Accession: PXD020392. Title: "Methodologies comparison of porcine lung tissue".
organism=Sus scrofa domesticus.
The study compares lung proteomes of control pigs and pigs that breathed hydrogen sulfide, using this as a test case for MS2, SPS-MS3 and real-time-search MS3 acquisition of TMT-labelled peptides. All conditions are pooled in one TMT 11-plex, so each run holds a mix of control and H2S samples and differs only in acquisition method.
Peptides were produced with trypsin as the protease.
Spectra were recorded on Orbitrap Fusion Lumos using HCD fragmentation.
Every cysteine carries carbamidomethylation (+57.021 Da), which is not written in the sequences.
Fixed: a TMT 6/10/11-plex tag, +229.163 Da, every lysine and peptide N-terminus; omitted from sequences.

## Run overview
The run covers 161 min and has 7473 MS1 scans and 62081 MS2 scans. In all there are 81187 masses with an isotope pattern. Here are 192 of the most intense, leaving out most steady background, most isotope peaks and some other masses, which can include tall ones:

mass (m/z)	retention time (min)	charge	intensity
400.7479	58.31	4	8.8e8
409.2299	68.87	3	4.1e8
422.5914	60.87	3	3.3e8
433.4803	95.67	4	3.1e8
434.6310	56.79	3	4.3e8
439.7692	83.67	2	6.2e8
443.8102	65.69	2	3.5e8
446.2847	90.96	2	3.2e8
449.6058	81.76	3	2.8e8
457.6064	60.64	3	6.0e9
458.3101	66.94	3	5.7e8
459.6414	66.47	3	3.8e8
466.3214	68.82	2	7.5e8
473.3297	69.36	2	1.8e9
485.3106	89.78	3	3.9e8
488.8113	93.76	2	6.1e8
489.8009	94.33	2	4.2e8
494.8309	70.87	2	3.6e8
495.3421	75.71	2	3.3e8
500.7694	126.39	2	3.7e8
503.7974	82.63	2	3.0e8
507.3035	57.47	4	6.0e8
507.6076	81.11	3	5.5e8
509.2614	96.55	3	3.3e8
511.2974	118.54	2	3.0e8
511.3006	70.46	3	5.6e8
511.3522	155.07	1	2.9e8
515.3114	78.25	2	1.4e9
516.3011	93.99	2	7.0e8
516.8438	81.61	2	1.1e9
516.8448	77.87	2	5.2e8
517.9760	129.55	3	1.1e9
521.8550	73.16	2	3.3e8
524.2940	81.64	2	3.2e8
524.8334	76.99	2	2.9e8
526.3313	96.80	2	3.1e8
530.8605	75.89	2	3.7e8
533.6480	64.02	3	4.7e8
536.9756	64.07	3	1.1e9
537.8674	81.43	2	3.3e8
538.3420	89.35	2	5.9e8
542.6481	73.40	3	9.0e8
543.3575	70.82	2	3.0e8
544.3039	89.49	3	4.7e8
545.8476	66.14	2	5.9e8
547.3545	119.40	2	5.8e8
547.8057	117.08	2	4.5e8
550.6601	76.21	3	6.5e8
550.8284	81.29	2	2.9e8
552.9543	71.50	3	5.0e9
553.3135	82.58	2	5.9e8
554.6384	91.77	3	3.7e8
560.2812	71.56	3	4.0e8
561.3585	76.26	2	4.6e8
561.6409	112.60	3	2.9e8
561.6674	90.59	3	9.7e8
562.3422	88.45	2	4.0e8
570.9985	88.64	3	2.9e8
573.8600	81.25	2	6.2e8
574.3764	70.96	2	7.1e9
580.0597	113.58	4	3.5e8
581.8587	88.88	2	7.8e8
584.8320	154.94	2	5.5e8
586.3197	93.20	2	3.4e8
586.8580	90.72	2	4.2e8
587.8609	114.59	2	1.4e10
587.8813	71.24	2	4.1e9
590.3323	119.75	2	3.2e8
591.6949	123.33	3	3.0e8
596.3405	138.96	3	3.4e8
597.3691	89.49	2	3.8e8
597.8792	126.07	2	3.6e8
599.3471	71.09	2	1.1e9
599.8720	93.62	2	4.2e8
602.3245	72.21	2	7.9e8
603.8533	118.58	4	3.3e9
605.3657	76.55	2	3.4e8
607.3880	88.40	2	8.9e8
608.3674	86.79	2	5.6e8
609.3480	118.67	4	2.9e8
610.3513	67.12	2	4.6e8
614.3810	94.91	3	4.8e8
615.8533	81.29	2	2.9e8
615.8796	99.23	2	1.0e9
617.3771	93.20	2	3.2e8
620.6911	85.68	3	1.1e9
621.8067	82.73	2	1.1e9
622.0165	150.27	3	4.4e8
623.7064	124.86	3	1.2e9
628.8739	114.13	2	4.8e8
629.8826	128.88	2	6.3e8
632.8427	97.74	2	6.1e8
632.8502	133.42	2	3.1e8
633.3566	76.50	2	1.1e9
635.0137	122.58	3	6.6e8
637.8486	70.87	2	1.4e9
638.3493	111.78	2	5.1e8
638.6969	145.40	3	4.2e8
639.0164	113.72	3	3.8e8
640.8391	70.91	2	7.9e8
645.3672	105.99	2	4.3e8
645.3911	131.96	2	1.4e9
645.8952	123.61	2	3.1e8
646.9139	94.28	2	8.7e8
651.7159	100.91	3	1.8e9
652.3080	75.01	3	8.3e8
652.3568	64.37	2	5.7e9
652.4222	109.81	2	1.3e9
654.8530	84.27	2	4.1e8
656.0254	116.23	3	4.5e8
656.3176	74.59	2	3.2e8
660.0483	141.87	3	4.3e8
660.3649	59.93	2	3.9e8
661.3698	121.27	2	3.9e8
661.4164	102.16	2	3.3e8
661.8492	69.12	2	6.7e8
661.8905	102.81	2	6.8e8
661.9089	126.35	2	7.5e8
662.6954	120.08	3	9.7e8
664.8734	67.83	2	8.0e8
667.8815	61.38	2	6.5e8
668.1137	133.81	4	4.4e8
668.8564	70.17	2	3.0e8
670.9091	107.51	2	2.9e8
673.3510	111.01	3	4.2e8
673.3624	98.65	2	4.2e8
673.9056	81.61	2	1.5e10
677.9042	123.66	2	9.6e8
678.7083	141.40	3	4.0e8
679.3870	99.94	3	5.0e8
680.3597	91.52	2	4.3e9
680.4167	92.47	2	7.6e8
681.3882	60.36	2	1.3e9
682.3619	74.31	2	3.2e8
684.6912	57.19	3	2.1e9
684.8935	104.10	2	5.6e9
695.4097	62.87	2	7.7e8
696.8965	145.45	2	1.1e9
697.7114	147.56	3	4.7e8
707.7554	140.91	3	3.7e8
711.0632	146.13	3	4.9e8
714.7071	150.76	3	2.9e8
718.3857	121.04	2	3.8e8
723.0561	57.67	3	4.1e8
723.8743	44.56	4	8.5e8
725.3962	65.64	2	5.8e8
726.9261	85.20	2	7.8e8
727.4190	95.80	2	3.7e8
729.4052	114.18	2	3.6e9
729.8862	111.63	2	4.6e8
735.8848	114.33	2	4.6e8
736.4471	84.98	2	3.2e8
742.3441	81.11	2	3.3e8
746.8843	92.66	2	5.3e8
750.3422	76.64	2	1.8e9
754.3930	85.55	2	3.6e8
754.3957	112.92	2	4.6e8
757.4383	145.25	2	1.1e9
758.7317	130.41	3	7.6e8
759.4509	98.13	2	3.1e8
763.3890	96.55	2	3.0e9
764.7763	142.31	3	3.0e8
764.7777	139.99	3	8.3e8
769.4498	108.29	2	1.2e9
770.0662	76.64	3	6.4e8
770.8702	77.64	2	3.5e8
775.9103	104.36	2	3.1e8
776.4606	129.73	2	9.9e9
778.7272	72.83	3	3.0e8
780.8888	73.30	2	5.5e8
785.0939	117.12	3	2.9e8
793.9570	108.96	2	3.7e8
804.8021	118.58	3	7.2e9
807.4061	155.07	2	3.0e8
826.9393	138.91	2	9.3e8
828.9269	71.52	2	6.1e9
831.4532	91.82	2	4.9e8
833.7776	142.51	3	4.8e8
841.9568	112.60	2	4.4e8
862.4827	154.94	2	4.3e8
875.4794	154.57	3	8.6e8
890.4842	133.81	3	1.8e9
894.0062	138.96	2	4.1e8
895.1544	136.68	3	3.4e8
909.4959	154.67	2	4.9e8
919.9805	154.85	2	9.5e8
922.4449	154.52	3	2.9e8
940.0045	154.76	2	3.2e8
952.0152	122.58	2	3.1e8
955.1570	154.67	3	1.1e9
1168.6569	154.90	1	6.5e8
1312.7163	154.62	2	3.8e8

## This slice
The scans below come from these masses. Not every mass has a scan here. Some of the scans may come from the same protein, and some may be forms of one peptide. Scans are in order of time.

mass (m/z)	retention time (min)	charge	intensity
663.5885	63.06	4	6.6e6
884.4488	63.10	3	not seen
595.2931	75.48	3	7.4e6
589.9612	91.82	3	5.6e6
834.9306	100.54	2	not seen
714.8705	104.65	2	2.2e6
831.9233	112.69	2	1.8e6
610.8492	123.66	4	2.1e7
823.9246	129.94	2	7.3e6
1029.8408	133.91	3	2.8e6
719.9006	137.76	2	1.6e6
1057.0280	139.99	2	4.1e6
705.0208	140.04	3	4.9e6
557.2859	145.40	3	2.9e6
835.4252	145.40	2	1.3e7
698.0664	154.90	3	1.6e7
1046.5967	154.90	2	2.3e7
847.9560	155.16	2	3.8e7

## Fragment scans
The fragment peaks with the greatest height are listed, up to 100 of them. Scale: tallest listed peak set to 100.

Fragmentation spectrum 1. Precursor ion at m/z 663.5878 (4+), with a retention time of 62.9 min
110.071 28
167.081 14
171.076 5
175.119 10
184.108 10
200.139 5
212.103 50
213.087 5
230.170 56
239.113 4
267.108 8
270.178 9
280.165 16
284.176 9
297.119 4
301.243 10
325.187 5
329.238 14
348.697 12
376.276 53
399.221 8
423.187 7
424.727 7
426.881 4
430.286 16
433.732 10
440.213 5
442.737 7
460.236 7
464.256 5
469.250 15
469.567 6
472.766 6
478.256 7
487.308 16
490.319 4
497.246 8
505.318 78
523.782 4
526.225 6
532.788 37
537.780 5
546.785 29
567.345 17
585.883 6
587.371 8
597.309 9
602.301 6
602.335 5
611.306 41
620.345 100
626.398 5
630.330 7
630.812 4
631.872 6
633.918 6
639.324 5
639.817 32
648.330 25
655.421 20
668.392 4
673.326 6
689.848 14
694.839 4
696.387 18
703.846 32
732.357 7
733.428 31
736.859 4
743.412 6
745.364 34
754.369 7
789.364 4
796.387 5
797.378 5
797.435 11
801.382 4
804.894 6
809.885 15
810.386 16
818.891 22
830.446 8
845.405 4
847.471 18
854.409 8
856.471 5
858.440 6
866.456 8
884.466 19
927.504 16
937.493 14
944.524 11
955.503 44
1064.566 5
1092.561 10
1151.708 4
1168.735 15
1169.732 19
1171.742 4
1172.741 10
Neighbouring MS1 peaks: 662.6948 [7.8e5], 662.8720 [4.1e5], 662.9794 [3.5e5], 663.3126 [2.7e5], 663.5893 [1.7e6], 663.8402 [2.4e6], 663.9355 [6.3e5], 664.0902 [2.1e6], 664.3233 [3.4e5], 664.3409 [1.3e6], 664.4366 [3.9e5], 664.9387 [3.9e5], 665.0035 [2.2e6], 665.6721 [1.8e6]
Match: VTHETSAHEGQTEAPNIDEK - 99%
Protein: Ubiquitin carboxyl-terminal hydrolase isozyme L3 (UCHL3, Q06AB3)
Peaks accounted for: 376.28 [y1] | 505.32 [y2] | 620.35 [y3] | 733.43 [y4] | 847.47 [y5] | 944.52 [y6] | 472.77 [y6 2+] | 329.24 [b1] | 430.29 [b2] | 567.35 [b3] | 284.18 [b3 2+] | 696.39 [b4] | 348.70 [b4 2+] | 797.44 [b5] | 399.22 [b5 2+] | 884.47 [b6] | 442.74 [b6 2+] | 955.50 [b7] | 478.26 [b7 2+] | 1092.56 [b8] | 546.79 [b8 2+] | 611.31 [b9 2+] | 639.82 [b10 2+] | 426.88 [b10 3+] | 703.85 [b11 2+] | 469.57 [b11 3+] | 754.37 [b12 2+] | 818.89 [b13 2+] | 854.41 [b14 2+] | 487.31 [y2-H2O] | 602.34 [y3-H2O] | 830.45 [y5-NH3] | 927.50 [y6-NH3] | 464.26 [y6-NH3 2+] | 866.46 [b6-H2O] | 433.73 [b6-H2O 2+] | 937.49 [b7-H2O] | 469.25 [b7-H2O 2+] | 537.78 [b8-H2O 2+] | 630.81 [b10-H2O 2+] | 694.84 [b11-H2O 2+] | 745.36 [b12-H2O 2+] | 809.89 [b13-H2O 2+] | 845.41 [b14-H2O 2+] | 301.24 [a1] | 668.39 [a4] | 856.47 [a6] | 1064.57 [a8] | 184.11 [PN-CO internal] | 212.10 [PN internal] | 239.11 [TH internal] | 267.11 [HE internal] | 325.19 [PNI internal] | 440.21 [PNID internal] | 110.07 [immonium H] | 230.17 [cleaved tag] | 810.39 [b13-H2O 2+ isotope]

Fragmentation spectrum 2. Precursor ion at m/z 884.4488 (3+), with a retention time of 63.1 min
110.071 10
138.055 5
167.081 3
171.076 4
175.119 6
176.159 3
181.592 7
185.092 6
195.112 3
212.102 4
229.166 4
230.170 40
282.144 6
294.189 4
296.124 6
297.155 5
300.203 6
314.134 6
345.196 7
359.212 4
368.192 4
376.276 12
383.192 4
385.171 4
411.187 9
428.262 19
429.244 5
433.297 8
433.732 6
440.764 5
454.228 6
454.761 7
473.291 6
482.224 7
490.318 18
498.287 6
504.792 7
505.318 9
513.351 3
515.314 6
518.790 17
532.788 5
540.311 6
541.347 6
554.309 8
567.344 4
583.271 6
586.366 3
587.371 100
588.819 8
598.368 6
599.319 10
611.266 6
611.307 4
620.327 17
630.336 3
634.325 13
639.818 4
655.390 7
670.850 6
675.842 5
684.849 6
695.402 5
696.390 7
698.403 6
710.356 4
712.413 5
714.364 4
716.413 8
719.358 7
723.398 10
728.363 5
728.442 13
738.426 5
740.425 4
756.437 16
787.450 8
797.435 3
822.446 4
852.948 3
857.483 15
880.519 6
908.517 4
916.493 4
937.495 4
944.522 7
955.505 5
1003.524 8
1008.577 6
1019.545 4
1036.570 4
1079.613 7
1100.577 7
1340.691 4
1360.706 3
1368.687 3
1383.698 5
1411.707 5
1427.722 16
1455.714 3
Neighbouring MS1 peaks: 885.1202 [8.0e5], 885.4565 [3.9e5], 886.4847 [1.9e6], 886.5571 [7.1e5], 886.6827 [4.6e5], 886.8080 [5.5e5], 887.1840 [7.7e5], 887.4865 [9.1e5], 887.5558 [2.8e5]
The same neutral mass as scan 1, in a different charge state and at about the same time. Shared peaks include that scan's b4, b5, b7, b9 2+, b10 2+, y1, y2 and y6.
Match: VTHETSAHEGQTEAPNIDEK - 90%
Protein: Ubiquitin carboxyl-terminal hydrolase isozyme L3 (UCHL3, Q06AB3)
Peaks accounted for: 376.28 [y1] | 505.32 [y2] | 944.52 [y6] | 567.34 [b3] | 696.39 [b4] | 797.44 [b5] | 955.51 [b7] | 611.31 [b9 2+] | 639.82 [b10 2+] | 433.73 [b6-H2O 2+] | 937.50 [b7-H2O] | 110.07 [immonium H] | 230.17 [cleaved tag]
Further peaks fit a co-eluting peptide: ERPQPAQACTSPPSEAEPGGK, 3+, precursor 884.79. Ions: 433.30 [y2] | 490.32 [y3] | 515.31 [b2] | 587.37 [y4] | 716.41 [y5] | 740.43 [b4] | 787.45 [y6] | 908.52 [b6] | 916.49 [y7] | 1003.52 [y8] | 1036.57 [b7] | 1100.58 [y9] | 1368.69 [b10] | 1455.71 [b11]

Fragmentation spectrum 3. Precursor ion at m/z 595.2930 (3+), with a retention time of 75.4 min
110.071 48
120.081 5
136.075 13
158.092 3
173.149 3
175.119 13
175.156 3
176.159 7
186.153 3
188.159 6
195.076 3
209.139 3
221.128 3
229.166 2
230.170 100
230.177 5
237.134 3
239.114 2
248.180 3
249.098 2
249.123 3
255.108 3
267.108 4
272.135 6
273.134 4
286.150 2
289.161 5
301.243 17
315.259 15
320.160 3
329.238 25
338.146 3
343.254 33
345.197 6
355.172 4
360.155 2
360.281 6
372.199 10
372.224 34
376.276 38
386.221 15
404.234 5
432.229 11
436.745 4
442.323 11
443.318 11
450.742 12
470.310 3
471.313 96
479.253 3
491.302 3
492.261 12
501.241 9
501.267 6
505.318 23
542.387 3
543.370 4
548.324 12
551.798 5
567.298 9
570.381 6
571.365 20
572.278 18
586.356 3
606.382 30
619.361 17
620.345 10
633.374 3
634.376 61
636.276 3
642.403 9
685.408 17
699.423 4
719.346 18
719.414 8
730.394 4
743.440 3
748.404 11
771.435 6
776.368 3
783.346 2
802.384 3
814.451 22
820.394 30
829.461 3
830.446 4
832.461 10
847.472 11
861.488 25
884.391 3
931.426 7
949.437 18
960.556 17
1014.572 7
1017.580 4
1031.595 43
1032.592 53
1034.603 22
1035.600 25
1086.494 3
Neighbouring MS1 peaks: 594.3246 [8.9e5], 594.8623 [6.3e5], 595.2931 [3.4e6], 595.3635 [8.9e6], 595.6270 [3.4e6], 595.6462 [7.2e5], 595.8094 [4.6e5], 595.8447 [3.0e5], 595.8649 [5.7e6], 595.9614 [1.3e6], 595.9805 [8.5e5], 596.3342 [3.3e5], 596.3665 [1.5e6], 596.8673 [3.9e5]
Match: LQYHETFAEM[Oxidation]NR - 99%
Protein: Cytochrome c oxidase subunit 4 (A0A8D1D0I4)
Peaks accounted for: 175.12 [y1] | 289.16 [y2] | 636.28 [y5] | 783.35 [y6] | 884.39 [y7] | 343.25 [b1] | 471.31 [b2] | 634.38 [b3] | 771.44 [b4] | 386.22 [b4 2+] | 450.74 [b5 2+] | 501.27 [b6 2+] | 158.09 [y1-NH3] | 272.14 [y2-NH3] | 372.20 [y3-CH4SO] | 501.24 [y4-CH4SO] | 572.28 [y5-CH4SO] | 719.35 [y6-CH4SO] | 820.39 [y7-CH4SO] | 949.44 [y8-CH4SO] | 1086.49 [y9-CH4SO] | 492.26 [b6-H2O 2+] | 315.26 [a1] | 443.32 [a2] | 606.38 [a3] | 743.44 [a4] | 320.16 [TFA internal] | 110.07 [immonium H] | 120.08 [immonium F] | 136.08 [immonium Y] | 230.17 [cleaved tag]
Further peaks fit a co-eluting peptide: VLEAGDK, 2+, precursor 595.36. Ions: 376.28 [y1] | 442.32 [b2] | 491.30 [y2] | 548.32 [y3] | 571.37 [b3] | 619.36 [y4] | 642.40 [b4] | 699.42 [b5] | 748.40 [y5] | 814.45 [b6] | 861.49 [y6]

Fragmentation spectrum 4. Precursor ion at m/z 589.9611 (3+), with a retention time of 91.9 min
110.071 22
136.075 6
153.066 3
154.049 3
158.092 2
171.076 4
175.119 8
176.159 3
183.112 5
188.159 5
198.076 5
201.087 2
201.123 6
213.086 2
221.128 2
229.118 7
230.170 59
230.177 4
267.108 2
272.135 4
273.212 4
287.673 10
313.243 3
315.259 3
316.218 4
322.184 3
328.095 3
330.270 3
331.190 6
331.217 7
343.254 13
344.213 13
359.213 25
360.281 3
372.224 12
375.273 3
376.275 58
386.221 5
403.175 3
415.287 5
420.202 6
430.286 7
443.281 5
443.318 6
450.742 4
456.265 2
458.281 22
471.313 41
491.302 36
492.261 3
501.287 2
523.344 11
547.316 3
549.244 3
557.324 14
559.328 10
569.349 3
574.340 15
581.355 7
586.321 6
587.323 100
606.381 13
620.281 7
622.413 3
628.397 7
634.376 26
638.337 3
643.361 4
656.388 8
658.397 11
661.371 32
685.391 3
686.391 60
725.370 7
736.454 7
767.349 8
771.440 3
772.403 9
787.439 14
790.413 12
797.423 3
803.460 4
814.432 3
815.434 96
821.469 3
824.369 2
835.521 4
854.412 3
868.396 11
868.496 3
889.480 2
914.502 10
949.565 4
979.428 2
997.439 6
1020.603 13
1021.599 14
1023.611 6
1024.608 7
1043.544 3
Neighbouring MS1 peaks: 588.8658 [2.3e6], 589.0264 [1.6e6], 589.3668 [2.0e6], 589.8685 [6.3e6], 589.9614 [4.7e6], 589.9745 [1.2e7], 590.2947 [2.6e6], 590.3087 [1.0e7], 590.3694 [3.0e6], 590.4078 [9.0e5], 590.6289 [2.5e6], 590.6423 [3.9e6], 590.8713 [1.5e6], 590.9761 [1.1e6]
Against scan 3, the neutral mass is about 16.00 Da lighter. The peaks in common include that scan's b1, b2, b3, b4, b4 2+, b5 2+ and y1. Moved by the same mass: that scan's y5 to 620.28, y6 to 767.35, y7 to 868.40.
Match: LQYHETFAEMNR - 99%
Protein: Cytochrome c oxidase subunit 4 (A0A8D1D0I4)
Peaks accounted for: 175.12 [y1] | 420.20 [y3] | 549.24 [y4] | 620.28 [y5] | 767.35 [y6] | 868.40 [y7] | 997.44 [y8] | 343.25 [b1] | 471.31 [b2] | 634.38 [b3] | 771.44 [b4] | 386.22 [b4 2+] | 450.74 [b5 2+] | 158.09 [y1-NH3] | 272.14 [y2-NH3] | 403.18 [y3-NH3] | 979.43 [y8-H2O] | 492.26 [b6-H2O 2+] | 315.26 [a1] | 443.32 [a2] | 606.38 [a3] | 110.07 [immonium H] | 136.08 [immonium Y] | 230.17 [cleaved tag]
Further peaks fit a co-eluting peptide: EVEVEVESM[Oxidation]DK, 3+, precursor 589.97. Ions: 376.28 [y1] | 458.28 [b2] | 491.30 [y2] | 587.32 [b3] | 638.34 [y3] | 686.39 [b4] | 725.37 [y4] | 815.43 [b5] | 854.41 [y5] | 914.50 [b6] | 1043.54 [b7]

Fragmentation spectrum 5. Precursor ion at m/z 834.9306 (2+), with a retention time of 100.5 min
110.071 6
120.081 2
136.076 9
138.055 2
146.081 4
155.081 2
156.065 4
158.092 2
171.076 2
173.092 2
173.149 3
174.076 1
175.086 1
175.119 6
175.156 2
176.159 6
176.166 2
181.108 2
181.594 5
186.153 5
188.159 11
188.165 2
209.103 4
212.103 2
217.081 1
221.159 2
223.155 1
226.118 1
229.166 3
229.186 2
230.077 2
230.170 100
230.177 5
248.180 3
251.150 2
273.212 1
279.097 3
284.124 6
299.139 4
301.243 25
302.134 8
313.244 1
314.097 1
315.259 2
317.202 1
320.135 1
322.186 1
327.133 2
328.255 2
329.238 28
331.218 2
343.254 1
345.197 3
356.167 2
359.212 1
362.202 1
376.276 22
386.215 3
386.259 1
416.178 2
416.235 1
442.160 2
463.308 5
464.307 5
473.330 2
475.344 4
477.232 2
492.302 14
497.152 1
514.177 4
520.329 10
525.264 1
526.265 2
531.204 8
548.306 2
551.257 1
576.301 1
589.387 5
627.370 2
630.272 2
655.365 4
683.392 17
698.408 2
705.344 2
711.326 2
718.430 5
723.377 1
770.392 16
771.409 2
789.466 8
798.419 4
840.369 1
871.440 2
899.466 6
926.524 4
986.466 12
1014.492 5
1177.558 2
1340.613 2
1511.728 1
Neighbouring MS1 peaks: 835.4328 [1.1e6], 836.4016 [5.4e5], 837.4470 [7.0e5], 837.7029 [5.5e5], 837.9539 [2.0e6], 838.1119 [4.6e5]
Match: VYYDTDYGSK - 99%
Protein: UTP3 small subunit processome component (UTP3, A0A8D0VNR5)
Peaks accounted for: 376.28 [y1] | 463.31 [y2] | 520.33 [y3] | 683.39 [y4] | 798.42 [y5] | 899.47 [y6] | 1014.49 [y7] | 1177.56 [y8] | 1340.61 [y9] | 329.24 [b1] | 492.30 [b2] | 655.37 [b3] | 770.39 [b4] | 871.44 [b5] | 986.47 [b6] | 301.24 [a1] | 464.31 [a2] | 627.37 [a3] | 442.16 [YYD internal] | 136.08 [immonium Y] | 230.17 [cleaved tag]

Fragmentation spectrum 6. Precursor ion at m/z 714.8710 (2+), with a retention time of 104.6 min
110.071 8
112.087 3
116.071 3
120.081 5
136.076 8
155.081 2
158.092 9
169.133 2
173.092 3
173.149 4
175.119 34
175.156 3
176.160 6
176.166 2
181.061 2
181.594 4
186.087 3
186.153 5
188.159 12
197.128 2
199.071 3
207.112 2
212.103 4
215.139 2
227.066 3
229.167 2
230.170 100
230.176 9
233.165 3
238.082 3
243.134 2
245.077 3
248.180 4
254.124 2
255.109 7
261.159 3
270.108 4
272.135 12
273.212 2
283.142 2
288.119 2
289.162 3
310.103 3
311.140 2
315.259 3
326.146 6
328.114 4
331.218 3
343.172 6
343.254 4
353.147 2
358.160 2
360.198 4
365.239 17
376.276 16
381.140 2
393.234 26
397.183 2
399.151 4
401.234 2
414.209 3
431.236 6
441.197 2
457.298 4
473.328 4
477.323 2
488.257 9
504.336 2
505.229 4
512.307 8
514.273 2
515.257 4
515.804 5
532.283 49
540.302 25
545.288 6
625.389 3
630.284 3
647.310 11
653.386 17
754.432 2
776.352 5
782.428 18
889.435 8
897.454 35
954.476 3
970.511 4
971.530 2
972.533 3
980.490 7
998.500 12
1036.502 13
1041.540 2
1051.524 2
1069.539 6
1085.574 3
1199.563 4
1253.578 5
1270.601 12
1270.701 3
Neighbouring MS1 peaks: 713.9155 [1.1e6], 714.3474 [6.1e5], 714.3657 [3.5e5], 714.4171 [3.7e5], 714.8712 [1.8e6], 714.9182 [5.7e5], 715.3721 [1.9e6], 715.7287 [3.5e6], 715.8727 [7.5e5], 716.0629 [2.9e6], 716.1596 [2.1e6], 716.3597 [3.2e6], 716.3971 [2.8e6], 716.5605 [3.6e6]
Match: YFLEDTAANR - 99%
Protein: Malonyl-CoA decarboxylase, mitochondrial (A0A480IDH9)
Peaks accounted for: 175.12 [y1] | 289.16 [y2] | 360.20 [y3] | 431.24 [y4] | 532.28 [y5] | 647.31 [y6] | 776.35 [y7] | 889.44 [y8] | 1036.50 [y9] | 393.23 [b1] | 540.30 [b2] | 653.39 [b3] | 782.43 [b4] | 897.45 [b5] | 998.50 [b6] | 1069.54 [b7] | 158.09 [y1-NH3] | 272.14 [y2-NH3] | 343.17 [y3-NH3] | 414.21 [y4-NH3] | 514.27 [y5-H2O] | 515.26 [y5-NH3] | 630.28 [y6-NH3] | 980.49 [b6-H2O] | 1051.52 [b7-H2O] | 365.24 [a1] | 512.31 [a2] | 625.39 [a3] | 754.43 [a4] | 970.51 [a6] | 1041.54 [a7] | 155.08 [TA-H2O internal] | 173.09 [TA internal] | 186.09 [AN internal] | 215.14 [LE-CO internal] | 227.07 [ED-H2O internal] | 233.17 [FL-CO internal] | 243.13 [LE internal] | 245.08 [ED internal] | 261.16 [FL internal] | 270.11 [DTA-H2O internal] | 288.12 [DTA internal] | 358.16 [LED internal] | 505.23 [FLED internal] | 112.09 [immonium R-NH3] | 120.08 [immonium F] | 136.08 [immonium Y] | 230.17 [cleaved tag]

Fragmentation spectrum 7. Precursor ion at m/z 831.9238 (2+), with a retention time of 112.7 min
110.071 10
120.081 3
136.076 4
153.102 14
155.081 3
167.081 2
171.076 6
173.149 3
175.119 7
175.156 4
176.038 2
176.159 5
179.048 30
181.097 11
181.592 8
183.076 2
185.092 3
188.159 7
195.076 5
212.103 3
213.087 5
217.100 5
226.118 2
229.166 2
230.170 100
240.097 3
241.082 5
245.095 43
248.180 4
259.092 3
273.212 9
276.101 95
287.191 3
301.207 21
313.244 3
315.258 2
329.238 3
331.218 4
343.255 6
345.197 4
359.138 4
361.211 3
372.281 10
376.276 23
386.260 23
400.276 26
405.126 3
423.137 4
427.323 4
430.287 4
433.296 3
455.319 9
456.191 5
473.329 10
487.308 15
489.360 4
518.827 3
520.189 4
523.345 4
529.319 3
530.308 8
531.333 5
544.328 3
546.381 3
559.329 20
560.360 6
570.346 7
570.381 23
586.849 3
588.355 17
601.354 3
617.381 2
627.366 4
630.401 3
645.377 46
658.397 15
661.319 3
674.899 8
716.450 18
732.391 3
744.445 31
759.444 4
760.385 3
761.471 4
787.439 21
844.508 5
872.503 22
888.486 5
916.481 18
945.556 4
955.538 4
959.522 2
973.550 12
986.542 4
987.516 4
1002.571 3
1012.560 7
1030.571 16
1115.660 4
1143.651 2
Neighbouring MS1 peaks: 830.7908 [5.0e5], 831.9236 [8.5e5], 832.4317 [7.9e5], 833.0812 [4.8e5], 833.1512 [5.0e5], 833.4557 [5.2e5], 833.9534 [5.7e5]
Match: AVSTGVQTGIPM[Oxidation]PC - 98%
Protein: 6-phosphogluconate dehydrogenase, decarboxylating (A0A8D0T0X3)
Peaks accounted for: 179.05 [y1] | 276.10 [y2] | 423.14 [y3] | 520.19 [y4] | 301.21 [b1] | 400.28 [b2] | 487.31 [b3] | 588.36 [b4] | 645.38 [b5] | 744.45 [b6] | 872.50 [b7] | 973.55 [b8] | 1030.57 [b9] | 1143.65 [b10] | 359.14 [y3-CH4SO] | 405.13 [y3-H2O] | 456.19 [y4-CH4SO] | 570.35 [b4-H2O] | 627.37 [b5-H2O] | 955.54 [b8-H2O] | 1012.56 [b9-H2O] | 273.21 [a1] | 372.28 [a2] | 560.36 [a4] | 617.38 [a5] | 716.45 [a6] | 844.51 [a7] | 945.56 [a8] | 1002.57 [a9] | 1115.66 [a10] | 230.17 [cleaved tag]

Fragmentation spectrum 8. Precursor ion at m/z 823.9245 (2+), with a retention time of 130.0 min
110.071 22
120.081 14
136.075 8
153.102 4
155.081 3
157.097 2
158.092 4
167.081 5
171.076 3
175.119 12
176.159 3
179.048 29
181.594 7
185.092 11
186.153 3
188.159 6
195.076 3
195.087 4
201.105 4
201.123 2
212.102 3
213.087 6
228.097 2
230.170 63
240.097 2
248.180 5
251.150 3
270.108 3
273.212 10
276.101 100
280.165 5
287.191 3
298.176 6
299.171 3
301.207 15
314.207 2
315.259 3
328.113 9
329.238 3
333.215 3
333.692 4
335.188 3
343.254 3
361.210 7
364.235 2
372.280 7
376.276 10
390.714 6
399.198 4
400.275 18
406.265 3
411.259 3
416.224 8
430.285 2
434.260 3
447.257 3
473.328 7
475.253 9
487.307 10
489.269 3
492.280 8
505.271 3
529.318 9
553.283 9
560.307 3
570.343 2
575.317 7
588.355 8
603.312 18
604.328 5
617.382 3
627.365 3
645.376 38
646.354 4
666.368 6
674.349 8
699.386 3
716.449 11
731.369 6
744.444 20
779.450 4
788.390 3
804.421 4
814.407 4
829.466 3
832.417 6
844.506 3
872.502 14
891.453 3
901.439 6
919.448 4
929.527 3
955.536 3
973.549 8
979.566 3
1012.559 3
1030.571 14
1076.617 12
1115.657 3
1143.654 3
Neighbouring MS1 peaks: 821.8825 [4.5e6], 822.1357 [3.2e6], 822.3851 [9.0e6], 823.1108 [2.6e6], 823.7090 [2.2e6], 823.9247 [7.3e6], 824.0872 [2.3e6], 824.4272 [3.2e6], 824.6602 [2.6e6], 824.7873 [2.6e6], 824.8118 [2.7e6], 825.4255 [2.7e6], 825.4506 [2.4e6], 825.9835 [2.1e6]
Against scan 7, this peptide measures about 16.00 Da lighter. The peaks in common include scan 7's b5, b6, b7, b8, b9, b10, y1 and y2.
Match: AVSTGVQTGIPMPC - 99%
Protein: 6-phosphogluconate dehydrogenase, decarboxylating (A0A8D0T0X3)
Peaks accounted for: 179.05 [y1] | 276.10 [y2] | 301.21 [b1] | 400.28 [b2] | 487.31 [b3] | 588.36 [b4] | 645.38 [b5] | 744.44 [b6] | 872.50 [b7] | 973.55 [b8] | 1030.57 [b9] | 1143.65 [b10] | 570.34 [b4-H2O] | 627.37 [b5-H2O] | 955.54 [b8-H2O] | 1012.56 [b9-H2O] | 273.21 [a1] | 372.28 [a2] | 617.38 [a5] | 716.45 [a6] | 844.51 [a7] | 1115.66 [a10] | 230.17 [cleaved tag]

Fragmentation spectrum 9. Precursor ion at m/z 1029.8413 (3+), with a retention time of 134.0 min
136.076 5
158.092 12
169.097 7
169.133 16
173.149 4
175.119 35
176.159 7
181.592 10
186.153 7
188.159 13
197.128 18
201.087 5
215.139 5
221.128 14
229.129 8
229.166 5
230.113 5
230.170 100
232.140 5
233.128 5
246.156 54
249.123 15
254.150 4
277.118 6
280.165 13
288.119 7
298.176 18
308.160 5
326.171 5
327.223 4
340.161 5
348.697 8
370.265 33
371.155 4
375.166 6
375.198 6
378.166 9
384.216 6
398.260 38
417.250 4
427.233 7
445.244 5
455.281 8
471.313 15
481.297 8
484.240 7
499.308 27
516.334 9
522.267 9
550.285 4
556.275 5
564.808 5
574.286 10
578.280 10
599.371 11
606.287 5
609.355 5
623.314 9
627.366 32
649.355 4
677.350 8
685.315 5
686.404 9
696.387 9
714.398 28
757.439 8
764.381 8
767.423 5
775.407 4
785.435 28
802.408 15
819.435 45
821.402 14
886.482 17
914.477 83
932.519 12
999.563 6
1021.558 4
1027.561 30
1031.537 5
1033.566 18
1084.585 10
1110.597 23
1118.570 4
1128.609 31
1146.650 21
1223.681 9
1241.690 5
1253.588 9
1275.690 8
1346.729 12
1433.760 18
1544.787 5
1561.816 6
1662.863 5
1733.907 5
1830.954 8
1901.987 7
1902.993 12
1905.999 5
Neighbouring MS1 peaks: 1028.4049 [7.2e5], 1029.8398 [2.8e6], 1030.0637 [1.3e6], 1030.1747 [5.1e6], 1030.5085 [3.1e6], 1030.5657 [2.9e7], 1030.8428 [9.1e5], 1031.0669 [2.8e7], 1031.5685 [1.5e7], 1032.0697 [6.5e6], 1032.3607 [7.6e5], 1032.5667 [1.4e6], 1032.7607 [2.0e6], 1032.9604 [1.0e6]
Match: TCSVSGPLSPAYTGQVPYNYNQLEGR - 90%
Protein: Spectrin beta chain (A0A480V3S5)
Peaks accounted for: 175.12 [y1] | 232.14 [y2] | 1253.59 [y10] | 578.28 [b3] | 677.35 [b4] | 764.38 [b5] | 821.40 [b6] | 1031.54 [b8] | 1118.57 [b9] | 158.09 [y1-NH3] | 550.29 [a3] | 649.36 [a4] | 136.08 [immonium Y] | 230.17 [cleaved tag]

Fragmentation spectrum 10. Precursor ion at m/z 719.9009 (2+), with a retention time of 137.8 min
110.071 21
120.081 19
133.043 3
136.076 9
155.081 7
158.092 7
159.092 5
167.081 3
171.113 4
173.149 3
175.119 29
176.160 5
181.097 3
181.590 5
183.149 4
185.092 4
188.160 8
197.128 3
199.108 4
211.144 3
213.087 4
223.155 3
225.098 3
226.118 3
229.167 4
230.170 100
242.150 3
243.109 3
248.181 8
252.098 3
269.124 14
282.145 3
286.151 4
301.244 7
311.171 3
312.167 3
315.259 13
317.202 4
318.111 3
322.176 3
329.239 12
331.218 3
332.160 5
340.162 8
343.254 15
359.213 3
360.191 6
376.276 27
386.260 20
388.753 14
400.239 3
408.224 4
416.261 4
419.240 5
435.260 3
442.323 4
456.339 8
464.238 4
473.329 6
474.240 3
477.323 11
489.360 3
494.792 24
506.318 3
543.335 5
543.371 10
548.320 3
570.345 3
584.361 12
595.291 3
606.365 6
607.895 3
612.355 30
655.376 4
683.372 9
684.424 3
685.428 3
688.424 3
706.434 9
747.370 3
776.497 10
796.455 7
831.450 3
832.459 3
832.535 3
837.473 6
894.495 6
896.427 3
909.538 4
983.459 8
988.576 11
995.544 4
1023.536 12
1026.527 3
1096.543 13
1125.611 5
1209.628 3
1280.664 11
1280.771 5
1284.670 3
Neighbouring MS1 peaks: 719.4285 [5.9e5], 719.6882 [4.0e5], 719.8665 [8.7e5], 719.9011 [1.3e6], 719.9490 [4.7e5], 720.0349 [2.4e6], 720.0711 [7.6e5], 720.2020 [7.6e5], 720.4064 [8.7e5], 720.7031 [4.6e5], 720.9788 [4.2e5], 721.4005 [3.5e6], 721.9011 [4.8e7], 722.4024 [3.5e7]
Match: ILSYMGELQR - 99%
Protein: Rhotekin (RTKN, A0A8D1NCP6)
Peaks accounted for: 175.12 [y1] | 416.26 [y3] | 896.43 [y7] | 983.46 [y8] | 1096.54 [y9] | 343.25 [b1] | 456.34 [b2] | 543.37 [b3] | 706.43 [b4] | 837.47 [b5] | 894.50 [b6] | 1023.54 [b7] | 158.09 [y1-NH3] | 286.15 [y2-NH3] | 688.42 [b4-H2O] | 315.26 [a1] | 995.54 [a7] | 318.11 [MGE internal] | 136.08 [immonium Y] | 230.17 [cleaved tag]

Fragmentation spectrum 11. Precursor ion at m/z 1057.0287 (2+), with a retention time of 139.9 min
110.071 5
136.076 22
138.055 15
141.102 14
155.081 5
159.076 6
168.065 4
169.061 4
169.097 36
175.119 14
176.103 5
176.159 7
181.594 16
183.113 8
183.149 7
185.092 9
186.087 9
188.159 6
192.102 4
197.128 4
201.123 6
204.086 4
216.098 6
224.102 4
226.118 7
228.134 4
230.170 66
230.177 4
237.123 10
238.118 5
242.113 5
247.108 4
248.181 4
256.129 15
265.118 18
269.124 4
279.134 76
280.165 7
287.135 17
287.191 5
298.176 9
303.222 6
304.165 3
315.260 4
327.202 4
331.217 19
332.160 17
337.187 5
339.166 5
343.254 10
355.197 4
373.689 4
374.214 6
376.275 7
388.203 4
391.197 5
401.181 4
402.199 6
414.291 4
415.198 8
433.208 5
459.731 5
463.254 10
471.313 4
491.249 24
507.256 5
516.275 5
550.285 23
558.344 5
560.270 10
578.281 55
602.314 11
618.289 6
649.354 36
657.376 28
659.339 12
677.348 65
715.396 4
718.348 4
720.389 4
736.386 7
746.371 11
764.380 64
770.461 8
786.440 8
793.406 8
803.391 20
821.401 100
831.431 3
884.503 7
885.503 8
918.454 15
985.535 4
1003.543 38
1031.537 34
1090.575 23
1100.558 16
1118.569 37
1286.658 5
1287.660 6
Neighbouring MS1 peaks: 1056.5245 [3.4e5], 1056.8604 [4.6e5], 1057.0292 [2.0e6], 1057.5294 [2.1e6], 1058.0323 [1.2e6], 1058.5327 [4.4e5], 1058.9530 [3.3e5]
Compared with scan 9, the neutral mass is about 974.46 Da lighter. Shared peaks include that scan's b3, b4, b5, b6, b8 and b9. Shifted by that mass: that scan's y10 to 279.13 (y2 here).
Match: TCSVSGPLSPAYTGQVPY - 99%
Protein: Spectrin beta chain (A0A480V3S5)
Peaks accounted for: 279.13 [y2] | 331.22 [b1] | 491.25 [b2] | 578.28 [b3] | 677.35 [b4] | 764.38 [b5] | 821.40 [b6] | 918.45 [b7] | 1031.54 [b8] | 1118.57 [b9] | 1286.66 [b11] | 560.27 [b3-H2O] | 659.34 [b4-H2O] | 746.37 [b5-H2O] | 803.39 [b6-H2O] | 1100.56 [b9-H2O] | 303.22 [a1] | 463.25 [a2] | 550.29 [a3] | 649.35 [a4] | 736.39 [a5] | 793.41 [a6] | 1003.54 [a8] | 1090.58 [a9] | 141.10 [PA-CO internal] | 155.08 [GP internal] | 159.08 [TG internal] | 169.10 [PA internal] | 183.11 [LS-H2O internal] | 185.09 [SP internal] | 186.09 [GQ internal] | 197.13 [VP internal] | 201.12 [LS internal] | 224.10 [SGP-H2O internal] | 228.13 [QV internal] | 237.12 [YT-CO internal] | 238.12 [SPA-H2O internal] | 242.11 [SGP internal] | 247.11 [YT-H2O internal] | 256.13 [SPA internal] | 265.12 [YT internal] | 269.12 [TGQ-H2O internal] | 280.17 [PLS-H2O internal] | 287.14 [TGQ internal] | 298.18 [PLS internal] | 332.16 [PAY internal] | 355.20 [SGPL internal] | 433.21 [PAYT internal] | 618.29 [PAYTGQ internal] | 136.08 [immonium Y] | 230.17 [cleaved tag] | 1287.66 [b11 isotope]

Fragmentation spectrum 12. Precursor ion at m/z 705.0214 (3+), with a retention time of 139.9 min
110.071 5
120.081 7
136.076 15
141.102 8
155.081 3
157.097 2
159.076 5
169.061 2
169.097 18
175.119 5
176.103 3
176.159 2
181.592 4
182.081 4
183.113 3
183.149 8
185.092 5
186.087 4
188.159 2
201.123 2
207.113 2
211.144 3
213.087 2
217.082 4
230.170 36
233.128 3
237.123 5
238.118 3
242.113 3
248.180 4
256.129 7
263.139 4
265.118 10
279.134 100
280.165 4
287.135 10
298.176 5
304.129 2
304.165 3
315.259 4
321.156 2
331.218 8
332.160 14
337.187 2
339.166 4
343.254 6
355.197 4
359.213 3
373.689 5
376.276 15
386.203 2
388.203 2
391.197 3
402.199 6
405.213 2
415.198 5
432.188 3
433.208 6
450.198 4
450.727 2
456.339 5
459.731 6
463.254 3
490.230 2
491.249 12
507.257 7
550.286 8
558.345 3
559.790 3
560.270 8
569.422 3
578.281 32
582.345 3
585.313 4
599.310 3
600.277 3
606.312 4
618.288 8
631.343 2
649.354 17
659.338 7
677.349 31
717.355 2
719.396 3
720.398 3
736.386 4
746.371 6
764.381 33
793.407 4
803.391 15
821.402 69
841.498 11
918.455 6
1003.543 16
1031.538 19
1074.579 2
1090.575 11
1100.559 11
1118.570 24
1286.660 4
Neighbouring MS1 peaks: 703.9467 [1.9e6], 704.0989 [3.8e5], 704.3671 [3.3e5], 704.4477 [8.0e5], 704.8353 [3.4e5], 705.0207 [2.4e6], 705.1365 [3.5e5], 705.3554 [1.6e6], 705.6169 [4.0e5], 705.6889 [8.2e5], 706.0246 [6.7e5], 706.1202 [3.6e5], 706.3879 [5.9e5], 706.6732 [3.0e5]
The same neutral mass as scan 11, in a different charge state and at about the same time. The peaks in common include that scan's b4, b5, b6, b7, b8, b9, b11 and y2.
Match: TCSVSGPLSPAYTGQVPY - 99%
Protein: Spectrin beta chain (A0A480V3S5)
Peaks accounted for: 182.08 [y1] | 279.13 [y2] | 331.22 [b1] | 491.25 [b2] | 578.28 [b3] | 677.35 [b4] | 764.38 [b5] | 821.40 [b6] | 918.46 [b7] | 1031.54 [b8] | 1118.57 [b9] | 1286.66 [b11] | 560.27 [b3-H2O] | 659.34 [b4-H2O] | 746.37 [b5-H2O] | 803.39 [b6-H2O] | 1100.56 [b9-H2O] | 463.25 [a2] | 550.29 [a3] | 649.35 [a4] | 736.39 [a5] | 793.41 [a6] | 1003.54 [a8] | 1090.58 [a9] | 141.10 [PA-CO internal] | 155.08 [GP internal] | 157.10 [SP-CO internal] | 159.08 [TG internal] | 169.10 [PA internal] | 183.11 [LS-H2O internal] | 183.15 [PL-CO internal] | 185.09 [SP internal] | 186.09 [GQ internal] | 201.12 [LS internal] | 211.14 [PL internal] | 237.12 [YT-CO internal] | 238.12 [SPA-H2O internal] | 242.11 [SGP internal] | 256.13 [SPA internal] | 265.12 [YT internal] | 280.17 [PLS-H2O internal] | 287.14 [TGQ internal] | 298.18 [PLS internal] | 332.16 [PAY internal] | 355.20 [SGPL internal] | 386.20 [TGQV internal] | 433.21 [PAYT internal] | 450.20 [YTGQ internal] | 490.23 [PAYTG internal] | 618.29 [PAYTGQ internal] | 136.08 [immonium Y] | 230.17 [cleaved tag]

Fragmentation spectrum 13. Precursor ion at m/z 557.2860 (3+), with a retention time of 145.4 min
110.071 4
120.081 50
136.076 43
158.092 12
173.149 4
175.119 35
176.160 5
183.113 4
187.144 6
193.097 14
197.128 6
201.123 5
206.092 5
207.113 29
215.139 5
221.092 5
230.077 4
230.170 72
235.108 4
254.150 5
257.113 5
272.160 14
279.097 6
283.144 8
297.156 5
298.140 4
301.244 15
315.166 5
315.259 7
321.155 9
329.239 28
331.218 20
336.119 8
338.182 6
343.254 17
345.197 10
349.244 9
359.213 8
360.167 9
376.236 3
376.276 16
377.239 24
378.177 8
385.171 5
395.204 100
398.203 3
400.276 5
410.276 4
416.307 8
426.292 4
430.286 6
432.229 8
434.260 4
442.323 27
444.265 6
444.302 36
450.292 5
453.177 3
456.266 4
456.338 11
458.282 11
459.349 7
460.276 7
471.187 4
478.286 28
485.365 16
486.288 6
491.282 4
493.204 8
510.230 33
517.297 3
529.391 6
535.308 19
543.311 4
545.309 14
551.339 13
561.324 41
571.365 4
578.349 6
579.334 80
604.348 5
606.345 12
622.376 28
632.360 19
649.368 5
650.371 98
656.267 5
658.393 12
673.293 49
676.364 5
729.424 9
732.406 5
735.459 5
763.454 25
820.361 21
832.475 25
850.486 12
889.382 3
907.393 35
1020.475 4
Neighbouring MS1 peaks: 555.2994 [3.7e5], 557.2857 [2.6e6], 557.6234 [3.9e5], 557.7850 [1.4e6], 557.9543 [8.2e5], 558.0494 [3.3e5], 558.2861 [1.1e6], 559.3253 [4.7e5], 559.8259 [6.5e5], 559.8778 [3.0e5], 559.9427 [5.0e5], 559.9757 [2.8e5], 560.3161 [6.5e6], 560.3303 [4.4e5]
Match: FTTALSFYDGYR - 99%
Protein: 6-phosphogluconate dehydrogenase, decarboxylating (A0A8D0T0X3)
Peaks accounted for: 175.12 [y1] | 338.18 [y2] | 395.20 [y3] | 510.23 [y4] | 673.29 [y5] | 820.36 [y6] | 907.39 [y7] | 1020.48 [y8] | 377.24 [b1] | 478.29 [b2] | 579.33 [b3] | 650.37 [b4] | 763.45 [b5] | 850.49 [b6] | 158.09 [y1-NH3] | 321.16 [y2-NH3] | 378.18 [y3-NH3] | 493.20 [y4-NH3] | 656.27 [y5-NH3] | 889.38 [y7-H2O] | 460.28 [b2-H2O] | 561.32 [b3-H2O] | 632.36 [b4-H2O] | 832.48 [b6-H2O] | 349.24 [a1] | 450.29 [a2] | 551.34 [a3] | 622.38 [a4] | 735.46 [a5] | 183.11 [LS-H2O internal] | 193.10 [GY-CO internal] | 201.12 [LS internal] | 207.11 [SF-CO internal] | 221.09 [GY internal] | 235.11 [SF internal] | 254.15 [ALS-H2O internal] | 272.16 [ALS internal] | 279.10 [YD internal] | 336.12 [YDG internal] | 120.08 [immonium F] | 136.08 [immonium Y] | 230.17 [cleaved tag]

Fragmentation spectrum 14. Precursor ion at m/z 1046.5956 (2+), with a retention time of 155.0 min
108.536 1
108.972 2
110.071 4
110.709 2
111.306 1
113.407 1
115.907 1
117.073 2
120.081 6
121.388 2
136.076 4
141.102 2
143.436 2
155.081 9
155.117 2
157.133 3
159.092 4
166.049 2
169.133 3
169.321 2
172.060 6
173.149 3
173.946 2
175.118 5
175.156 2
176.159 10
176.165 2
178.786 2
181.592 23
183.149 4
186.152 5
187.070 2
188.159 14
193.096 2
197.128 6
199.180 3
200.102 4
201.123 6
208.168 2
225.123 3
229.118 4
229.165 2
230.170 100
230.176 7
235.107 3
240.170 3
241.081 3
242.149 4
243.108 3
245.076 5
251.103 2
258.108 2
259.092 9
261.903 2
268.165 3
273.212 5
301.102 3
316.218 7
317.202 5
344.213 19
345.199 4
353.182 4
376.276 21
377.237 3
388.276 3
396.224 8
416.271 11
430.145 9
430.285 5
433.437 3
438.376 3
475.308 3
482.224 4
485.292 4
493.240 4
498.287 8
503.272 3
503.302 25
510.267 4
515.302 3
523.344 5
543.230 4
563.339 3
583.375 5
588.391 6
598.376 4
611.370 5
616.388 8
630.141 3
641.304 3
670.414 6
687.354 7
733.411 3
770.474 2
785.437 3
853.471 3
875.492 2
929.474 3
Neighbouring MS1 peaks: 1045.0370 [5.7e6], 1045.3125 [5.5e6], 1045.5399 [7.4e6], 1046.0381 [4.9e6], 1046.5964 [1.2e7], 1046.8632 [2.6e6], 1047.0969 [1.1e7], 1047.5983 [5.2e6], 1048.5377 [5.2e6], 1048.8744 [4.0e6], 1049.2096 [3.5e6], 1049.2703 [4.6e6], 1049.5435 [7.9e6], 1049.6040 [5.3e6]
Match: NPGLQNLLLDDFFK - 90%
Protein: 6-phosphogluconate dehydrogenase, decarboxylating (A0A8D0T0X3)
Peaks accounted for: 376.28 [y1] | 523.34 [y2] | 670.41 [y3] | 785.44 [y4] | 344.21 [b1] | 498.29 [b3] | 611.37 [b4] | 853.47 [b6] | 316.22 [a1] | 583.38 [a4] | 120.08 [immonium F] | 230.17 [cleaved tag]

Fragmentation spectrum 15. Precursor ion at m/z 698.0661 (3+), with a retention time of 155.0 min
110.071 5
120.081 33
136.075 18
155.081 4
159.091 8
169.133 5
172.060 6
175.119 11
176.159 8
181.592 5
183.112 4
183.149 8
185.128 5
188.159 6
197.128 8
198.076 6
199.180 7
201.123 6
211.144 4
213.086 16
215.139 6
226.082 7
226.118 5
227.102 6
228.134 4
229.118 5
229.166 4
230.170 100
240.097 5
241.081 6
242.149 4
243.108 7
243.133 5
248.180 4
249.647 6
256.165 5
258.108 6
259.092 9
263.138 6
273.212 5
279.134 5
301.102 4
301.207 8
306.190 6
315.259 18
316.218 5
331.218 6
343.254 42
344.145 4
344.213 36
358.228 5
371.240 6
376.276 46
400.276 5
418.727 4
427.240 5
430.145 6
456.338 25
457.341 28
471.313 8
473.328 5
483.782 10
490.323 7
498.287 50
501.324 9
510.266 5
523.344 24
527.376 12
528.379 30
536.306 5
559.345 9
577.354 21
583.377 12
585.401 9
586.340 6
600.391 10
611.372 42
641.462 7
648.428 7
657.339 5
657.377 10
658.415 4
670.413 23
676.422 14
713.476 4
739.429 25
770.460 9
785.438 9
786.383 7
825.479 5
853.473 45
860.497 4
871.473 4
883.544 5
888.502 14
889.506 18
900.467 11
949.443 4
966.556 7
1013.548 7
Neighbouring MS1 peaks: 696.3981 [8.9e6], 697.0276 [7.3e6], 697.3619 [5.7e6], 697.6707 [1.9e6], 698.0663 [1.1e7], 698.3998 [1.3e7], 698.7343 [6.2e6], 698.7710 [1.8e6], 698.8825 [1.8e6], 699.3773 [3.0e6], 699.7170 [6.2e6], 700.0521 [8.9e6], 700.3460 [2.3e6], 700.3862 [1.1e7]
Same neutral mass as scan 14, at another charge and at about the same time. The peaks in common include that scan's b1, b3, b4, b6, y1, y2, y3 and y4.
Match: NPGLQNLLLDDFFK - 99%
Protein: 6-phosphogluconate dehydrogenase, decarboxylating (A0A8D0T0X3)
Peaks accounted for: 376.28 [y1] | 523.34 [y2] | 670.41 [y3] | 785.44 [y4] | 900.47 [y5] | 1013.55 [y6] | 344.21 [b1] | 498.29 [b3] | 611.37 [b4] | 739.43 [b5] | 853.47 [b6] | 966.56 [b7] | 316.22 [a1] | 583.38 [a4] | 825.48 [a6] | 344.15 [LDD internal] | 510.27 [PGLQN internal] | 120.08 [immonium F] | 230.17 [cleaved tag]

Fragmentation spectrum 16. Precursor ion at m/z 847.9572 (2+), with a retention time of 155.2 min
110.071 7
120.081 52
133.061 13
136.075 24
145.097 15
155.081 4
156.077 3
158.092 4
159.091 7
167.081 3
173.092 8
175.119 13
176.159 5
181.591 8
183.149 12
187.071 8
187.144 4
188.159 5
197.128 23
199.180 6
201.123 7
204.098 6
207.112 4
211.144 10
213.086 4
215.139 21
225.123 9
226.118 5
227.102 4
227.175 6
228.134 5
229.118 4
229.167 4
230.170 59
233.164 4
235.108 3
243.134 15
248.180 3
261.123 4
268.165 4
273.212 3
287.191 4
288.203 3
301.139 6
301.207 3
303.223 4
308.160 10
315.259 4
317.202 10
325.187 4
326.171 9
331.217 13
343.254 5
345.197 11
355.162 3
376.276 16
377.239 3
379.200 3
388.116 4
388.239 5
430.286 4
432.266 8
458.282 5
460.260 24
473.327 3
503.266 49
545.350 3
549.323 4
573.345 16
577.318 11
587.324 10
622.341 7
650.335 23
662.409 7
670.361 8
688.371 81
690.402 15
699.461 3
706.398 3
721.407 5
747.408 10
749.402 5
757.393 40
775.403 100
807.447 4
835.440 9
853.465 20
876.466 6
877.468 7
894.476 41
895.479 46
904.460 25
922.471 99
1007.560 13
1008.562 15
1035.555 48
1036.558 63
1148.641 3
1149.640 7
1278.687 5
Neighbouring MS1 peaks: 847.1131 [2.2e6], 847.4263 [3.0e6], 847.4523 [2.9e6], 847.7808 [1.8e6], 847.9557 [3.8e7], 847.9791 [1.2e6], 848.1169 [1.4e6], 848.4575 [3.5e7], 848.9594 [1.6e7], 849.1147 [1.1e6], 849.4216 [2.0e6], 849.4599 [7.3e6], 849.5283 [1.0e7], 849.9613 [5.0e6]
Match: TELDSFLIEITAN - 99%
Protein: 6-phosphogluconate dehydrogenase, decarboxylating (A0A8D0T0X3)
Peaks accounted for: 133.06 [y1] | 204.10 [y2] | 331.22 [b1] | 460.26 [b2] | 573.35 [b3] | 688.37 [b4] | 775.40 [b5] | 922.47 [b6] | 1035.56 [b7] | 1148.64 [b8] | 187.07 [y2-NH3] | 670.36 [b4-H2O] | 757.39 [b5-H2O] | 904.46 [b6-H2O] | 303.22 [a1] | 432.27 [a2] | 545.35 [a3] | 747.41 [a5] | 894.48 [a6] | 1007.56 [a7] | 145.10 [TA-CO internal] | 155.08 [TA-H2O internal] | 173.09 [TA internal] | 187.14 [IT-CO internal] | 197.13 [IT-H2O internal] | 199.18 [LI-CO internal] | 201.12 [LD-CO internal] | 207.11 [SF-CO internal] | 215.14 [IT internal] | 225.12 [EL-H2O internal] | 227.18 [LI internal] | 229.12 [LD internal] | 235.11 [SF internal] | 243.13 [EL internal] | 120.08 [immonium F] | 230.17 [cleaved tag] | 895.48 [a6 isotope] | 1008.56 [a7 isotope]

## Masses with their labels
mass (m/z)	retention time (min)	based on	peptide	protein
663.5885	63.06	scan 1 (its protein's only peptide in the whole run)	VTHETSAHEGQTEAPNIDEK	UCHL3 (rests on one peptide)
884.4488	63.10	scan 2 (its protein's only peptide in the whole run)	VTHETSAHEGQTEAPNIDEK	UCHL3 (rests on one peptide)
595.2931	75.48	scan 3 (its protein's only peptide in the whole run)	LQYHETFAEM[Oxidation]NR	Cytochrome c oxidase subunit 4 (A0A8D1D0I4) (rests on one peptide)
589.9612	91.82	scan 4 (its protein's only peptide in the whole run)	LQYHETFAEMNR	Cytochrome c oxidase subunit 4 (A0A8D1D0I4) (rests on one peptide)
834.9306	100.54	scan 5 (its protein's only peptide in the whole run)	VYYDTDYGSK	UTP3 (rests on one peptide)
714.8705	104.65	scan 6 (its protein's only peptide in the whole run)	YFLEDTAANR	Malonyl-CoA decarboxylase, mitochondrial (A0A480IDH9) (rests on one peptide)
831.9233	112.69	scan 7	AVSTGVQTGIPM[Oxidation]PC	6-phosphogluconate dehydrogenase, decarboxylating (A0A8D0T0X3)
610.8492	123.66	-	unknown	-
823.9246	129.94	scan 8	AVSTGVQTGIPMPC	6-phosphogluconate dehydrogenase, decarboxylating (A0A8D0T0X3)
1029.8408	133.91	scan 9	TCSVSGPLSPAYTGQVPYNYNQLEGR	Spectrin beta chain (A0A480V3S5)
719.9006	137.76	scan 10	ILSYMGELQR	RTKN
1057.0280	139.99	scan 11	TCSVSGPLSPAYTGQVPY	Spectrin beta chain (A0A480V3S5)
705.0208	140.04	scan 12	TCSVSGPLSPAYTGQVPY	Spectrin beta chain (A0A480V3S5)
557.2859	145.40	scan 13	FTTALSFYDGYR	6-phosphogluconate dehydrogenase, decarboxylating (A0A8D0T0X3)
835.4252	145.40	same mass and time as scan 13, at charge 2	FTTALSFYDGYR	6-phosphogluconate dehydrogenase, decarboxylating (A0A8D0T0X3)
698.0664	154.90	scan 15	NPGLQNLLLDDFFK	6-phosphogluconate dehydrogenase, decarboxylating (A0A8D0T0X3)
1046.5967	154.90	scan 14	NPGLQNLLLDDFFK	6-phosphogluconate dehydrogenase, decarboxylating (A0A8D0T0X3)
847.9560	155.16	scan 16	TELDSFLIEITAN	6-phosphogluconate dehydrogenase, decarboxylating (A0A8D0T0X3)

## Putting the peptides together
- Scans 7, 8, 13, 14, 15 and 16: 4 peptides of 6-phosphogluconate dehydrogenase, decarboxylating (A0A8D0T0X3). These scans cover residues 260-272, 417-430 and 443-468 of its 517 residues.
- Scans 9, 11 and 12: 2 peptides of Spectrin beta chain (A0A480V3S5). These scans cover residues 6-31 of its 2351 residues.